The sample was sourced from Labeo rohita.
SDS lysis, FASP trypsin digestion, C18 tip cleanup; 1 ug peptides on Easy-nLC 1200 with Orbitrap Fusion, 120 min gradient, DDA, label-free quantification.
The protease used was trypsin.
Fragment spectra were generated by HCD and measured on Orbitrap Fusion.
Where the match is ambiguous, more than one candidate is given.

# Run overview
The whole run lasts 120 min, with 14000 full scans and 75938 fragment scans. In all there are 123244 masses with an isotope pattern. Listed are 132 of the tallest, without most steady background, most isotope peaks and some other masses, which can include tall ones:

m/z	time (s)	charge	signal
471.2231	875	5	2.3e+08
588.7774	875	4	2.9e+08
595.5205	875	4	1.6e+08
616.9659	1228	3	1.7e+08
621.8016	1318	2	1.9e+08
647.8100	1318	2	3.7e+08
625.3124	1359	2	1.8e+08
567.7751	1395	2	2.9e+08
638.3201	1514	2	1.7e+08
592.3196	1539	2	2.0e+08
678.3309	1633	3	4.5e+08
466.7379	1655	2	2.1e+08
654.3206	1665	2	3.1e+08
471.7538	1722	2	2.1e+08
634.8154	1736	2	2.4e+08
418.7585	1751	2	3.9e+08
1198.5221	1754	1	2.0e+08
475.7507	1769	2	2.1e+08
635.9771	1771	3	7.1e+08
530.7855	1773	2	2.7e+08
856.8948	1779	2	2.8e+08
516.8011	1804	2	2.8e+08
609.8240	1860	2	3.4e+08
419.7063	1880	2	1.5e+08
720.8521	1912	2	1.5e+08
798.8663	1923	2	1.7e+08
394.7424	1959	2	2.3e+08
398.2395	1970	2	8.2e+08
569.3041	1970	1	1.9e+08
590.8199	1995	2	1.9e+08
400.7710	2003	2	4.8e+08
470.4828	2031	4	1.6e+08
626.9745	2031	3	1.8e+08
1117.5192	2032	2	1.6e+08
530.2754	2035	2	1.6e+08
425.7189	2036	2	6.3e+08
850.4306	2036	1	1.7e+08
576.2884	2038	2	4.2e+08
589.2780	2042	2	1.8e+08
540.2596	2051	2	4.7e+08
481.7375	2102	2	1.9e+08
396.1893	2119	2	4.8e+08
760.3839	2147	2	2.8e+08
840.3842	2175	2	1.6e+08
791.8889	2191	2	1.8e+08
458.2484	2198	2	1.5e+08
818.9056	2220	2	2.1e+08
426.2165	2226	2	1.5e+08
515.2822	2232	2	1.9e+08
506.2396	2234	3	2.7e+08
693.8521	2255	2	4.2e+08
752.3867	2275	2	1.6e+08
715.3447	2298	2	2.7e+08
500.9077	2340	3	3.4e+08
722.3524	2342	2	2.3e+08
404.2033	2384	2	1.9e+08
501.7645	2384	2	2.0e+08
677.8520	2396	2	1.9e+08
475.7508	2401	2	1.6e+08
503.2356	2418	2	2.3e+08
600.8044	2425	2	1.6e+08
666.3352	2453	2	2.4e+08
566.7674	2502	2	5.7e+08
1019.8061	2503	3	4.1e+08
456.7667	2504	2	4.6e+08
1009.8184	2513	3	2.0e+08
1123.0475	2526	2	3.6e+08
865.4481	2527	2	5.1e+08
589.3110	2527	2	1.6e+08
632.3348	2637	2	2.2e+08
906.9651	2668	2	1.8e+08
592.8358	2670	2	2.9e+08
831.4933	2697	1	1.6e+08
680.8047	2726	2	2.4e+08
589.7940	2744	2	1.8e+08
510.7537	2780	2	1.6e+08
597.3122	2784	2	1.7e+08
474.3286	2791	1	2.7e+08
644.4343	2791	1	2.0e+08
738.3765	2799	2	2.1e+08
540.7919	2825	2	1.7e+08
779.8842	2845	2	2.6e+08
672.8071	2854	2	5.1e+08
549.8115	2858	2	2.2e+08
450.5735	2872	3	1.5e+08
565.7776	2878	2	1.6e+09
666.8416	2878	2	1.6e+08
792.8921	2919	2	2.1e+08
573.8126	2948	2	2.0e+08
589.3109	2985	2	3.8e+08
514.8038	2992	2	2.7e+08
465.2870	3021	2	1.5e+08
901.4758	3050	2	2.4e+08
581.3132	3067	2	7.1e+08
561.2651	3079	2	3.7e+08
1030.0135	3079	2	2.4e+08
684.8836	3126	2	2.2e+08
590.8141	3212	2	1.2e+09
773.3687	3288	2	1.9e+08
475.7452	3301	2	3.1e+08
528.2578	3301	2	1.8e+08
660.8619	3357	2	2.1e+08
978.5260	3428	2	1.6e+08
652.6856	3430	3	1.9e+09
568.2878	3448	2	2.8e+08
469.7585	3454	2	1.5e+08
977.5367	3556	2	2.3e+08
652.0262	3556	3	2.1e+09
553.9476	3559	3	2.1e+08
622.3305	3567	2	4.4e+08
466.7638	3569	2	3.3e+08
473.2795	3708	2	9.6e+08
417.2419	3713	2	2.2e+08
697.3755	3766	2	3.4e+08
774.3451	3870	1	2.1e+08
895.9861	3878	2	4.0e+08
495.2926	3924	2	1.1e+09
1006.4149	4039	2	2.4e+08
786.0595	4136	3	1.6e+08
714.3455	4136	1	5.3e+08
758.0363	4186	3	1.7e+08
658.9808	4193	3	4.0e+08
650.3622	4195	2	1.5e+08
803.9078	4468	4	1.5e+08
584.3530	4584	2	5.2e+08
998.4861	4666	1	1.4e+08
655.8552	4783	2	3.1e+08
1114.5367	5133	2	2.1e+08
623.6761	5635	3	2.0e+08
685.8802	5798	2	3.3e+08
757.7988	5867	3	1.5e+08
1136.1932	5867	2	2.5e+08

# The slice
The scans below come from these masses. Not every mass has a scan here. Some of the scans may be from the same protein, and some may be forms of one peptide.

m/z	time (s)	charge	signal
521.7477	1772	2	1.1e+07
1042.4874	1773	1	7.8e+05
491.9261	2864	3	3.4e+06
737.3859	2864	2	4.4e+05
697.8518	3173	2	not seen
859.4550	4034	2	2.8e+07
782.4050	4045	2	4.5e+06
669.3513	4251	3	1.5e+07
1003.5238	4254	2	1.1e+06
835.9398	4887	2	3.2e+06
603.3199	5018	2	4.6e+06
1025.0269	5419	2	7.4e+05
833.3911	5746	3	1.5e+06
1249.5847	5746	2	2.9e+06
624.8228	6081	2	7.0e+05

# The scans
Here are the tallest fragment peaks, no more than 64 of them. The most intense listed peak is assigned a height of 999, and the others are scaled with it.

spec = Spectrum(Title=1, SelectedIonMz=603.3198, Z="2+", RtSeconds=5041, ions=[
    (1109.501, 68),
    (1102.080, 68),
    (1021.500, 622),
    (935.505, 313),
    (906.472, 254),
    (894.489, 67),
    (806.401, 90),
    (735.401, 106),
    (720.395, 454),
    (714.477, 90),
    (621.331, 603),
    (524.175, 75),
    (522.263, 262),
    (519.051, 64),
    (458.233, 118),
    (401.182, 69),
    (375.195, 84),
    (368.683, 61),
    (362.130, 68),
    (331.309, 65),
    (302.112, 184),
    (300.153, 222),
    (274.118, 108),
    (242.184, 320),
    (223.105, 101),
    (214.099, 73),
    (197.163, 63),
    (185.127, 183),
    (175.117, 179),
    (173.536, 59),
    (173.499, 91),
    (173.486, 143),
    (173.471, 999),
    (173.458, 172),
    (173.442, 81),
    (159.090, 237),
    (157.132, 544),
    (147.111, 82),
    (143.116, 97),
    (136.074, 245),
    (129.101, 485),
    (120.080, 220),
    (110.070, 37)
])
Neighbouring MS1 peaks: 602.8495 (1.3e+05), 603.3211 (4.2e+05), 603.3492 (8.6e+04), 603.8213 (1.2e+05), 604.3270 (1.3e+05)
Putative IDs:
1. AIDWVVFAER: 99%
Source protein: ATP synthase subunit mitochondrial-like protein (ROHU_020031, A0A498LBS5)
Labelled peaks:
* 120.080 = imm(F)
* 157.132 = a2
* 159.090 = imm(W)
* 175.117 = y1
* 185.127 = b2
* 274.118 = int DW-CO
* 300.153 = b3
* 302.112 = int DW
* 375.195 = y3
* 522.263 = y4
* 621.331 = y5
* 720.395 = y6
* 906.472 = y7
* 1021.500 = y8

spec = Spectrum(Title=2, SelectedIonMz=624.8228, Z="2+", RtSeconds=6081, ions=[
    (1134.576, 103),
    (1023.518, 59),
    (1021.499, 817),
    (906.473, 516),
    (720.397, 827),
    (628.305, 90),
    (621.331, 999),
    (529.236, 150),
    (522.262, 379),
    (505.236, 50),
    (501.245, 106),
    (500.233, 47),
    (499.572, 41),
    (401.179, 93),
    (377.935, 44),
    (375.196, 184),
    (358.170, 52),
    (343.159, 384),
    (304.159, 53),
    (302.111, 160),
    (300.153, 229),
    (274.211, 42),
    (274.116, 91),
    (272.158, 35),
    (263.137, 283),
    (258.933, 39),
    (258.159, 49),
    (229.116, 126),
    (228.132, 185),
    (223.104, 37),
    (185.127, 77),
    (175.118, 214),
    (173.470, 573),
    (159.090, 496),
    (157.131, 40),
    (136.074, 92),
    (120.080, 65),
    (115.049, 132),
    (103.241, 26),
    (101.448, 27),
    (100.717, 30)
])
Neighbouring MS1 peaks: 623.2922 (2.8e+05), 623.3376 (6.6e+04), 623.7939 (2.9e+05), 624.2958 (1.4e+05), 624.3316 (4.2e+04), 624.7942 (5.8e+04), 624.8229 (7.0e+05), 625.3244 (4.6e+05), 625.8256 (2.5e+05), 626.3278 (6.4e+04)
Compared with scan 1, the neutral mass is about 43.01 Da heavier. Recurring here: that scan's y1, y3, y4, y5, y6, y7 and y8. Shifted by that mass: scan 1's b2 to 228.132, b3 to 343.159.
Putative IDs:
1. (carb)-AIDWVVFAER: 90%
Source protein: ATP synthase subunit mitochondrial-like protein (ROHU_020031, A0A498LBS5)
Labelled peaks:
* 115.049 = b1
* 120.080 = imm(F)
* 159.090 = imm(W)
* 175.118 = y1
* 228.132 = b2
* 229.116 = int ID
* 274.116 = int DW-CO
* 302.111 = int DW
* 304.159 = y2
* 343.159 = b3
* 358.170 = y3-NH3
* 375.196 = y3
* 401.179 = int DWV
* 505.236 = y4-NH3
* 522.262 = y4
* 529.236 = b4
* 621.331 = y5
* 628.305 = b5
* 720.397 = y6
* 906.473 = y7
* 1021.499 = y8
* 1134.576 = y9

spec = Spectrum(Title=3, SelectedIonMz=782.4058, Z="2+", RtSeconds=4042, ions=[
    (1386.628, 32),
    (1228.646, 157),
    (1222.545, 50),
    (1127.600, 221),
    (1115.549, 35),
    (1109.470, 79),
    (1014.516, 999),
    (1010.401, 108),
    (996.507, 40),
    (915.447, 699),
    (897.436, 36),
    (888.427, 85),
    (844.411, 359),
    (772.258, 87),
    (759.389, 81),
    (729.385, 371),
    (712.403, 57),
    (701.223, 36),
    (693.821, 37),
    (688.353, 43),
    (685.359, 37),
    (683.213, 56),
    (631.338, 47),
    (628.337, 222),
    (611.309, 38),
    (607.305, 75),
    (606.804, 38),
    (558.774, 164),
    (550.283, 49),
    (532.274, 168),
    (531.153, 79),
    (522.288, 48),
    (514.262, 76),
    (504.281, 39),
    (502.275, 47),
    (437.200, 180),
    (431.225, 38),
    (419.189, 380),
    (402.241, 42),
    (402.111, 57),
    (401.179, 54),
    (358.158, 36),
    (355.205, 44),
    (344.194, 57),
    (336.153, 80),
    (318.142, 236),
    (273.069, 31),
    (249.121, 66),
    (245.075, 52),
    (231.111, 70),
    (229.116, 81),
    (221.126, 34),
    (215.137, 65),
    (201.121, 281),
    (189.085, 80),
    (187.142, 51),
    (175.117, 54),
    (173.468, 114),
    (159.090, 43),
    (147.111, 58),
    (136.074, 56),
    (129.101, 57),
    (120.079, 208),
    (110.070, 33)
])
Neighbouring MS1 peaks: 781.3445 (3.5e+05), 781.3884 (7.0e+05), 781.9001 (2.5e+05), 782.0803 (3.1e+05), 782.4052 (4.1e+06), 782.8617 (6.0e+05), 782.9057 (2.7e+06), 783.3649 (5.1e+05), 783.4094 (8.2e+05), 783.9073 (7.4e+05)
Putative IDs:
1. TSFTLVADTPENLR: 75%
2. none of these: 25%
Labelled peaks:
* 120.079 = imm(F)
* 175.117 = y1
* 187.142 = int TL-CO
* 189.085 = b2
* 215.137 = int TL
* 221.126 = int FT-CO
* 231.111 = int FT-H2O
* 249.121 = int FT
* 318.142 = b3-H2O
* 336.153 = b3
* 402.241 = y3
* 419.189 = b4-H2O
* 437.200 = b4
* 514.262 = y4-NH3
* 522.288 = a5
* 532.274 = b5-H2O
* 550.283 = b5
* 611.309 = y5-NH3
* 628.337 = y5
* 631.338 = b6-H2O
* 729.385 = y6
* 844.411 = y7
* 897.436 = y8-H2O
* 915.447 = y8
* 996.507 = y9-H2O
* 1014.516 = y9
* 1127.600 = y10
* 1228.646 = y11

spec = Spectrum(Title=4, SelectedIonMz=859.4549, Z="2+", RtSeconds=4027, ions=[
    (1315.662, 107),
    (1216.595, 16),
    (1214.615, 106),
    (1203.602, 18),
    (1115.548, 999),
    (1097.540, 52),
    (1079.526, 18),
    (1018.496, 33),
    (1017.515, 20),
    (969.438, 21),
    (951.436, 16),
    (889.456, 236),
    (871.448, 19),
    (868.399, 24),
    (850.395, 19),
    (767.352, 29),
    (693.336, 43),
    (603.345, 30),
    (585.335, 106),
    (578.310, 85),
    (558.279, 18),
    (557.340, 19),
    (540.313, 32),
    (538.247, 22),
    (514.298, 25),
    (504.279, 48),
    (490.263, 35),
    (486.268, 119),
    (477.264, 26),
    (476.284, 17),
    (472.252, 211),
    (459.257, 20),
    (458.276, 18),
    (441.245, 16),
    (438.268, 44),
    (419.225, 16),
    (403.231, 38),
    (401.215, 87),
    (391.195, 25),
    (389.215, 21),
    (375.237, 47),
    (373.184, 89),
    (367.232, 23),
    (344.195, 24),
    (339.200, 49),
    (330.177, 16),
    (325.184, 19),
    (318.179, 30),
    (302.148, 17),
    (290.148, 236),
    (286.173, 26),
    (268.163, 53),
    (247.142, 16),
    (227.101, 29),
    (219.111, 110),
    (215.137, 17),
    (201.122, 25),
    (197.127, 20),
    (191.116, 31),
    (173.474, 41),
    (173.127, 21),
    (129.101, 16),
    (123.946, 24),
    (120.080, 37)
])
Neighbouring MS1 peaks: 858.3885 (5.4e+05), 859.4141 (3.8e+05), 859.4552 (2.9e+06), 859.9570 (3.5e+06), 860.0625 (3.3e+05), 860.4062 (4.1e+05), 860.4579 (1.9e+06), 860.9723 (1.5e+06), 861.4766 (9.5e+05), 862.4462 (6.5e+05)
Putative IDs:
1. FAALTVPEPVDTQTTK: 99%
Source protein: ATP synthase subunit mitochondrial-like protein (ROHU_020031, A0A498LBS5)
Labelled peaks:
* 120.080 = imm(F)
* 129.101 = y1-H2O
* 173.127 = int TV-CO
* 191.116 = a2
* 197.127 = int VP
* 201.122 = int TV
* 215.137 = int LT
* 219.111 = b2
* 227.101 = int PE
* 268.163 = int ALT-H2O
* 286.173 = int ALT
* 290.148 = b3
* 375.237 = a4
* 403.231 = b4
* 459.257 = y4-H2O
* 476.284 = a5
* 477.264 = y4
* 486.268 = b5-H2O
* 504.279 = b5
* 538.247 = int PEPVD
* 558.279 = y10++
* 578.310 = y5
* 585.335 = b6-H2O
* 603.345 = b6
* 693.336 = y6
* 871.448 = y8-H2O
* 889.456 = y8
* 1018.496 = y9
* 1097.540 = y10-H2O
* 1115.548 = y10
* 1214.615 = y11
* 1315.662 = y12

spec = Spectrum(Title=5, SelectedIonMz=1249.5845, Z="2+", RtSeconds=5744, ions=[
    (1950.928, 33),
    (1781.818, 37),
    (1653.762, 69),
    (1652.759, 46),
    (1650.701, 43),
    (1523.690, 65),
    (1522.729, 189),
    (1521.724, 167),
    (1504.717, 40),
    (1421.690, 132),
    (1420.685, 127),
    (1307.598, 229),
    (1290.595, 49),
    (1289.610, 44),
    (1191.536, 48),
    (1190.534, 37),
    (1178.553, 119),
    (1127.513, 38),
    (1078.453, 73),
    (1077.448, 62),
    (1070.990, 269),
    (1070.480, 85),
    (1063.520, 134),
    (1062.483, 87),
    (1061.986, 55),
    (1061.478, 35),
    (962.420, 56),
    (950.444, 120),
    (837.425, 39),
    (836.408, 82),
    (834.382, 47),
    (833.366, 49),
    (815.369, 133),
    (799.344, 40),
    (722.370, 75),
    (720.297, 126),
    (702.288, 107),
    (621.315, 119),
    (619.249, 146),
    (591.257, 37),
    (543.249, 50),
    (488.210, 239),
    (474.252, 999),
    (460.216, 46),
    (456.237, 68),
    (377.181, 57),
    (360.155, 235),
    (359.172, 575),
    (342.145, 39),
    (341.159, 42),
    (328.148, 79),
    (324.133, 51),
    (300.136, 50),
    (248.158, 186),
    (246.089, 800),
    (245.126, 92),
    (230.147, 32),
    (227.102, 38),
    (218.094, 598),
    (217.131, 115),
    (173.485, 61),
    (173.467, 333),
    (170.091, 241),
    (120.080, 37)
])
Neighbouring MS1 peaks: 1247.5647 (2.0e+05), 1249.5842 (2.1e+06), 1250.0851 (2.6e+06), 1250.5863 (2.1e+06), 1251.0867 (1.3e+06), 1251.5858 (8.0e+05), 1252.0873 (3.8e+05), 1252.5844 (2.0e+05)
Putative IDs:
1. NMIPFDQMTIEDLNNTFPETK: 99%
Source protein: ATP synthase subunit mitochondrial-like protein (ROHU_020031, A0A498LBS5)
Labelled peaks:
* 120.080 = imm(F)
* 217.131 = int PF-CO
* 218.094 = a2
* 227.102 = int PE
* 230.147 = y2-H2O
* 245.126 = int PF
* 246.089 = b2
* 248.158 = y2
* 328.148 = int PET
* 341.159 = b3-H2O
* 342.145 = b3-NH3
* 359.172 = b3
* 456.237 = y4-H2O
* 460.216 = int NTFP
* 474.252 = y4
* 488.210 = int PFDQ
* 619.249 = int PFDQM
* 621.315 = y5
* 720.297 = int PFDQMT
* 722.370 = y6
* 836.408 = y7
* 950.444 = y8
* 1061.478 = y18-H2O++
* 1061.986 = y18-NH3++
* 1062.483 = y18-NH3++ isotope
* 1063.520 = y9
* 1070.480 = y18++
* 1078.453 = b9
* 1178.553 = y10
* 1191.536 = b10
* 1289.610 = y11-H2O
* 1290.595 = y11-NH3
* 1307.598 = y11
* 1420.685 = y12
* 1421.690 = y12 isotope
* 1504.717 = y13-NH3
* 1521.724 = y13
* 1522.729 = y13 isotope
* 1652.759 = y14
* 1653.762 = y14 isotope

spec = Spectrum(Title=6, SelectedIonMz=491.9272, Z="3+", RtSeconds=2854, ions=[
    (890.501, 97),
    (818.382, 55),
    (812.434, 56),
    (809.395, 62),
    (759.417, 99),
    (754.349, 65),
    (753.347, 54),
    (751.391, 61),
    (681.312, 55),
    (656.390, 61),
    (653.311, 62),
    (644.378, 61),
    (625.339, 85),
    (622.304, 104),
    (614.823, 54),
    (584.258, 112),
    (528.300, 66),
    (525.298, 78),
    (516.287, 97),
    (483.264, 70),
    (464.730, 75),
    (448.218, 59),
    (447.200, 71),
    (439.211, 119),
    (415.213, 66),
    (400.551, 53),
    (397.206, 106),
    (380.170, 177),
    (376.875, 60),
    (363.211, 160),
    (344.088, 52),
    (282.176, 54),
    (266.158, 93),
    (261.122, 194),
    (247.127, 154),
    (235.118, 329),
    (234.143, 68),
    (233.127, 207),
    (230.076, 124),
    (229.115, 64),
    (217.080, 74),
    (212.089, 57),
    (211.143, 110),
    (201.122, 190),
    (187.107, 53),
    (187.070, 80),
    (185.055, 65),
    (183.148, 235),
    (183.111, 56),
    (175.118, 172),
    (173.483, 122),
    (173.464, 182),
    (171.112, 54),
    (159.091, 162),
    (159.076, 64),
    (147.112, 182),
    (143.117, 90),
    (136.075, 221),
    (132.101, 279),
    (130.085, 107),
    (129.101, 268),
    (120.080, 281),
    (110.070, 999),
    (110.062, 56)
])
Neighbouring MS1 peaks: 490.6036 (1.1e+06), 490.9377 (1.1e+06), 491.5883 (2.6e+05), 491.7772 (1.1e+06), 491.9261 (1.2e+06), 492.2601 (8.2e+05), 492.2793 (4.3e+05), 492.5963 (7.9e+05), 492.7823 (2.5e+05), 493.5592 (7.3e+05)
Putative IDs:
1. HPYWPHKPIADL: 99%
Source protein: ATP synthase subunit mitochondrial-like protein (ROHU_020031, A0A498LBS5)
Labelled peaks:
* 110.070 = imm(H)
* 132.101 = y1
* 136.075 = imm(Y)
* 159.091 = imm(W)
* 229.115 = y2-H2O
* 235.118 = b2
* 247.127 = y2
* 363.211 = int PHK
* 380.170 = b3-H2O
* 397.206 = int PIAD
* 447.200 = int PYW
* 464.730 = b7-H2O++
* 528.300 = y5
* 584.258 = b4
* 653.311 = a5
* 656.390 = y6
* 681.312 = b5
* 890.501 = y8

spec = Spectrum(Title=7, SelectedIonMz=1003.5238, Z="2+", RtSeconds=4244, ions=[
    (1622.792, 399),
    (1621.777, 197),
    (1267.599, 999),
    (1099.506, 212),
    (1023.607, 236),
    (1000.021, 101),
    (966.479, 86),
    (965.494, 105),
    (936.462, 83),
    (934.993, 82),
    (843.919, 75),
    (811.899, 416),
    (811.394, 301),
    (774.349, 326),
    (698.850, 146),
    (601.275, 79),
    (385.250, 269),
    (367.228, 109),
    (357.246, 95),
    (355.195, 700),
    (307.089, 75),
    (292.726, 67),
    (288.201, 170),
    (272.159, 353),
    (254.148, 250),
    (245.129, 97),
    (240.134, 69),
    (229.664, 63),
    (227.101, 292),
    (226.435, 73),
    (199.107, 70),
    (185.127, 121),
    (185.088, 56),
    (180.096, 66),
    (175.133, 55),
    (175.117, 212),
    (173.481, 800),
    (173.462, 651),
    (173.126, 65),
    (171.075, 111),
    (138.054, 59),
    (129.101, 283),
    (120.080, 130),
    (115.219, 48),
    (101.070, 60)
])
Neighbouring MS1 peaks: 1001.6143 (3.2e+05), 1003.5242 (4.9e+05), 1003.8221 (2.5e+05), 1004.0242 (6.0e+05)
Putative IDs:
1. LASLPEKPAPIDWSYYR: 90%
Source protein: ATP synthase subunit mitochondrial-like protein (ROHU_020031, A0A498LBS5)
Labelled peaks:
* 175.117 = y1
* 185.127 = b2
* 254.148 = b3-H2O
* 272.159 = b3
* 355.195 = int PEK
* 357.246 = a4
* 367.228 = b4-H2O
* 385.250 = b4
* 774.349 = y5
* 811.394 = y13++
* 811.899 = y13++ isotope
* 1099.506 = y8
* 1267.599 = y10
* 1621.777 = y13

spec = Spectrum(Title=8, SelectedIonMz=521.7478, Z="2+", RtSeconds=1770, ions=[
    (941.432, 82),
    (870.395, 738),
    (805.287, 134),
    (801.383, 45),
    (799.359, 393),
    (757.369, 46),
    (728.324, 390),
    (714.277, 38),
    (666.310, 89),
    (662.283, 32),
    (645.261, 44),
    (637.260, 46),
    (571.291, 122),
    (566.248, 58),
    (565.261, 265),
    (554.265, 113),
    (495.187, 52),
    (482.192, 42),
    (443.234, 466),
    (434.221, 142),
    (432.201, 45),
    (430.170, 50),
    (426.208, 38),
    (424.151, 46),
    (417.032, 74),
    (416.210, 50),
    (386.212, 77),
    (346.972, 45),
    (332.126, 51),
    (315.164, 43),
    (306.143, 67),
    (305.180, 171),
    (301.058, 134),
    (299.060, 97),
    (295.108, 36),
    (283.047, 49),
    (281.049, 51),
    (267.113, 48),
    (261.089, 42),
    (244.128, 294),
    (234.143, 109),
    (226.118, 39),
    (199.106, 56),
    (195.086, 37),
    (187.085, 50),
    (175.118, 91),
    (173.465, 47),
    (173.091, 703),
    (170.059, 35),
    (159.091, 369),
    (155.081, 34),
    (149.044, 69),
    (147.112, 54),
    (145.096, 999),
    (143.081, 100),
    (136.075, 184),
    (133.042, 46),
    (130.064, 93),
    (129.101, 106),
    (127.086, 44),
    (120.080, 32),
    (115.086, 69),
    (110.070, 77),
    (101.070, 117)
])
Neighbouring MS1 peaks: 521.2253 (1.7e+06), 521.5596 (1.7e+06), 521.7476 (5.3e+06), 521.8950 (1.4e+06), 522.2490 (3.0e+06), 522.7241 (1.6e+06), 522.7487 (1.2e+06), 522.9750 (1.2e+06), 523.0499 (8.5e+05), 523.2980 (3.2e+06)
Putative IDs:
1. TAAAYMEASK: 99%
Source protein: ATP synthase subunit mitochondrial-like protein (ROHU_020031, A0A498LBS5)
Labelled peaks:
* 115.086 = int AA-CO
* 129.101 = y1-H2O
* 136.075 = imm(Y)
* 143.081 = int AA
* 145.096 = a2
* 147.112 = y1
* 155.081 = b2-H2O
* 173.091 = b2
* 226.118 = b3-H2O
* 234.143 = y2
* 244.128 = b3
* 261.089 = int ME
* 267.113 = int YM-CO
* 295.108 = int YM
* 305.180 = y3
* 306.143 = int AAY
* 315.164 = b4
* 332.126 = int MEA
* 416.210 = y4-H2O
* 424.151 = int YME
* 434.221 = y4
* 495.187 = int AYME
* 565.261 = y5
* 728.324 = y6
* 799.359 = y7
* 870.395 = y8
* 941.432 = y9

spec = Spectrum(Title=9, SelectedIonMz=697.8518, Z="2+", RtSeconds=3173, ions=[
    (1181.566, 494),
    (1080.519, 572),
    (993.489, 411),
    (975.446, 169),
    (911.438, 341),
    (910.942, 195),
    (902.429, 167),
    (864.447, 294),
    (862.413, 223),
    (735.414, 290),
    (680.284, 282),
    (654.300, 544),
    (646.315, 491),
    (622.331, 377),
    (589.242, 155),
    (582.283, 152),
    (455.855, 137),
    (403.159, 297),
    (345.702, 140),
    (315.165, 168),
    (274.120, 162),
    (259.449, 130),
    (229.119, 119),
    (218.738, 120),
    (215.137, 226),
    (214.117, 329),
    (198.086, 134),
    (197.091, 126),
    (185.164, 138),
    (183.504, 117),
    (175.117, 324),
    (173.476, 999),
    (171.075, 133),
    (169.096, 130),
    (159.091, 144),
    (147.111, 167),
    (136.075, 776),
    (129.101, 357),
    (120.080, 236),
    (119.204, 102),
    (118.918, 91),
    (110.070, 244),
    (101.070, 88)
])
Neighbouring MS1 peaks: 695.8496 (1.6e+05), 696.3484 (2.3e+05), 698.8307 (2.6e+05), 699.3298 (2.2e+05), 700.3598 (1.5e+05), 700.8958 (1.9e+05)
Putative IDs:
1. VNTSEEIYNAVR: 99%
Source protein: Serine protease HTRA2, mitochondrial (H4Q32_009052, A0ABQ8M556)
Labelled peaks:
* 136.075 = imm(Y)
* 175.117 = y1
* 197.091 = b2-NH3
* 214.117 = b2
* 315.165 = b3
* 582.283 = y10-H2O++
* 622.331 = y5
* 735.414 = y6
* 864.447 = y7
* 993.489 = y8
* 1080.519 = y9
* 1181.566 = y10

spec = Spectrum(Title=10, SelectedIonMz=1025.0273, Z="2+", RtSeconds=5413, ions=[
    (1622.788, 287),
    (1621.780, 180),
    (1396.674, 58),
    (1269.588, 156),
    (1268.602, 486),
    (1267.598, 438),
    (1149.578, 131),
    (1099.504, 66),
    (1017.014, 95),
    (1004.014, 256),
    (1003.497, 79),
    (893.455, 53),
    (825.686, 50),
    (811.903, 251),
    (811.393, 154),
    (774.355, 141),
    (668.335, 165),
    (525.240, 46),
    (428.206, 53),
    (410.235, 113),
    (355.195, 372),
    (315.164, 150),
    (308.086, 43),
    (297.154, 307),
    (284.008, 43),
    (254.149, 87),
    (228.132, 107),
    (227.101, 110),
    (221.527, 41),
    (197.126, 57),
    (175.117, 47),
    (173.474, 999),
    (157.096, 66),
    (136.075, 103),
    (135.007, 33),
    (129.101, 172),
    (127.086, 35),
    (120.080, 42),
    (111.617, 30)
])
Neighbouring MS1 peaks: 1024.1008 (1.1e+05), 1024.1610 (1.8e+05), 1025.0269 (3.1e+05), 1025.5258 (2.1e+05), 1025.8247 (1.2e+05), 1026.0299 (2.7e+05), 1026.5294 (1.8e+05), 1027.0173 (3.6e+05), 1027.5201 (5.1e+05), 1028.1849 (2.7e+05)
Compared with scan 7, this peptide measures about 43.01 Da heavier. Recurring here: scan 7's y1, y5, y8, y10, y13 and y13++. Shifted by that mass: scan 7's b2 to 228.132, b3 to 315.164.
Putative IDs:
1. (carb)-LASLPEKPAPIDWSYYR: 85%
2. none of these: 15%
Source protein: ATP synthase subunit mitochondrial-like protein (ROHU_020031, A0A498LBS5)
Labelled peaks:
* 129.101 = a1
* 136.075 = imm(Y)
* 157.096 = b1
* 175.117 = y1
* 228.132 = b2
* 297.154 = b3-H2O
* 315.164 = b3
* 355.195 = int PEK
* 410.235 = b4-H2O
* 774.355 = y5
* 811.393 = y13++
* 1099.504 = y8
* 1267.598 = y10
* 1268.602 = y10 isotope
* 1621.780 = y13
* 1622.788 = y13 isotope

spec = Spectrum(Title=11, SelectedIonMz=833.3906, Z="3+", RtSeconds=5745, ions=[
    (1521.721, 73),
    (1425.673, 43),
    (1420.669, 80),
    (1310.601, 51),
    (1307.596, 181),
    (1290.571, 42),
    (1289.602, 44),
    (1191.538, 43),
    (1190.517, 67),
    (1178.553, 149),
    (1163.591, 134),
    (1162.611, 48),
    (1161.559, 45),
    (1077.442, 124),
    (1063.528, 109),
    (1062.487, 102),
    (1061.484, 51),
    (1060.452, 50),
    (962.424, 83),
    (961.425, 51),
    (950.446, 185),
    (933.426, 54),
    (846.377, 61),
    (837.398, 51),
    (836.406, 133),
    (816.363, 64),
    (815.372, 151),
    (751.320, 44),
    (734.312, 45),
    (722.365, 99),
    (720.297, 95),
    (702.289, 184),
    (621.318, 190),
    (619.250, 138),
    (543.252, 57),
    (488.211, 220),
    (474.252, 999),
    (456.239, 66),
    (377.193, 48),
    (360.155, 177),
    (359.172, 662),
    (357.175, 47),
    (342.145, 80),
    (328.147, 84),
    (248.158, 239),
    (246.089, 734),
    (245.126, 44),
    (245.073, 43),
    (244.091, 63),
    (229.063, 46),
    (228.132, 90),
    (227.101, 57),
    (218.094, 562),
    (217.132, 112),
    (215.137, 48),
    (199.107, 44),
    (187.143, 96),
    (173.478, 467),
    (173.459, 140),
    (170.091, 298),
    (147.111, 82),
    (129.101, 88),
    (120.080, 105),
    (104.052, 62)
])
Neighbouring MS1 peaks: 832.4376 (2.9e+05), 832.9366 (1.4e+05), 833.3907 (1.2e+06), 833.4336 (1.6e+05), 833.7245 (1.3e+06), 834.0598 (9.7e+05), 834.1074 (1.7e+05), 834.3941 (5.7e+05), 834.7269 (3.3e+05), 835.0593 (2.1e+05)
The same neutral mass as scan 5, in a different charge state and at about the same time. Recurring here: that scan's y6, y7, y8, y9, y10, y11, y12 and y13.
Putative IDs:
1. NMIPFDQMTIEDLNNTFPETK: 99%
Source protein: ATP synthase subunit mitochondrial-like protein (ROHU_020031, A0A498LBS5)
Labelled peaks:
* 104.052 = imm(M)
* 120.080 = imm(F)
* 129.101 = y1-H2O
* 147.111 = y1
* 187.143 = int TI-CO
* 199.107 = int PE-CO
* 215.137 = int TI
* 217.132 = int PF-CO
* 218.094 = a2
* 227.101 = int PE
* 228.132 = int LN
* 229.063 = b2-NH3
* 244.091 = int DQ
* 245.073 = int ED
* 245.126 = int PF
* 246.089 = b2
* 248.158 = y2
* 328.147 = int PET
* 342.145 = b3-NH3
* 359.172 = b3
* 377.193 = y3
* 456.239 = y4-H2O
* 474.252 = y4
* 488.211 = int PFDQ
* 619.250 = int PFDQM
* 621.318 = y5
* 720.297 = int PFDQMT
* 722.365 = y6
* 836.406 = y7
* 846.377 = b7
* 933.426 = y8-NH3
* 950.446 = y8
* 1060.452 = b9-H2O
* 1061.484 = y18-H2O++
* 1063.528 = y9
* 1178.553 = y10
* 1191.538 = b10
* 1289.602 = y11-H2O
* 1290.571 = y11-NH3
* 1307.596 = y11
* 1420.669 = y12
* 1521.721 = y13

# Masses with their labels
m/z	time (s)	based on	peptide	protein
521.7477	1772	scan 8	TAAAYMEASK	ATP synthase subunit mitochondrial-like protein (A0A498LBS5)
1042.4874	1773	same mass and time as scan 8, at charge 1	TAAAYMEASK	ATP synthase subunit mitochondrial-like protein (A0A498LBS5)
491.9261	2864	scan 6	HPYWPHKPIADL	ATP synthase subunit mitochondrial-like protein (A0A498LBS5)
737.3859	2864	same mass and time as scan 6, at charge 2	HPYWPHKPIADL	ATP synthase subunit mitochondrial-like protein (A0A498LBS5)
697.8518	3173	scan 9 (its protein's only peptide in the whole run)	VNTSEEIYNAVR	Serine protease HTRA2, mitochondrial (A0ABQ8M556) (rests on one peptide)
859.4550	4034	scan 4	FAALTVPEPVDTQTTK	ATP synthase subunit mitochondrial-like protein (A0A498LBS5)
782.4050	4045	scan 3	TSFTLVADTPENLR (uncertain)	-
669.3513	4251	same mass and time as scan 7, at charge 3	LASLPEKPAPIDWSYYR	ATP synthase subunit mitochondrial-like protein (A0A498LBS5)
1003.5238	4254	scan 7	LASLPEKPAPIDWSYYR	ATP synthase subunit mitochondrial-like protein (A0A498LBS5)
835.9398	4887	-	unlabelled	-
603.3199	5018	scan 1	AIDWVVFAER	ATP synthase subunit mitochondrial-like protein (A0A498LBS5)
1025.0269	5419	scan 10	(carb)-LASLPEKPAPIDWSYYR	ATP synthase subunit mitochondrial-like protein (A0A498LBS5)
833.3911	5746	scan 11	NMIPFDQMTIEDLNNTFPETK	ATP synthase subunit mitochondrial-like protein (A0A498LBS5)
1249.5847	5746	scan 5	NMIPFDQMTIEDLNNTFPETK	ATP synthase subunit mitochondrial-like protein (A0A498LBS5)
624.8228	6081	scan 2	(carb)-AIDWVVFAER	ATP synthase subunit mitochondrial-like protein (A0A498LBS5)

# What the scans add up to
- Scans 1, 2, 4, 5, 6, 7, 8, 10 and 11: 6 peptides of ATP synthase subunit mitochondrial-like protein (ROHU_020031, A0A498LBS5). These scans cover residues 45-54, 77-93, 109-124, 135-144, 159-179 and 185-196 of its 196 residues.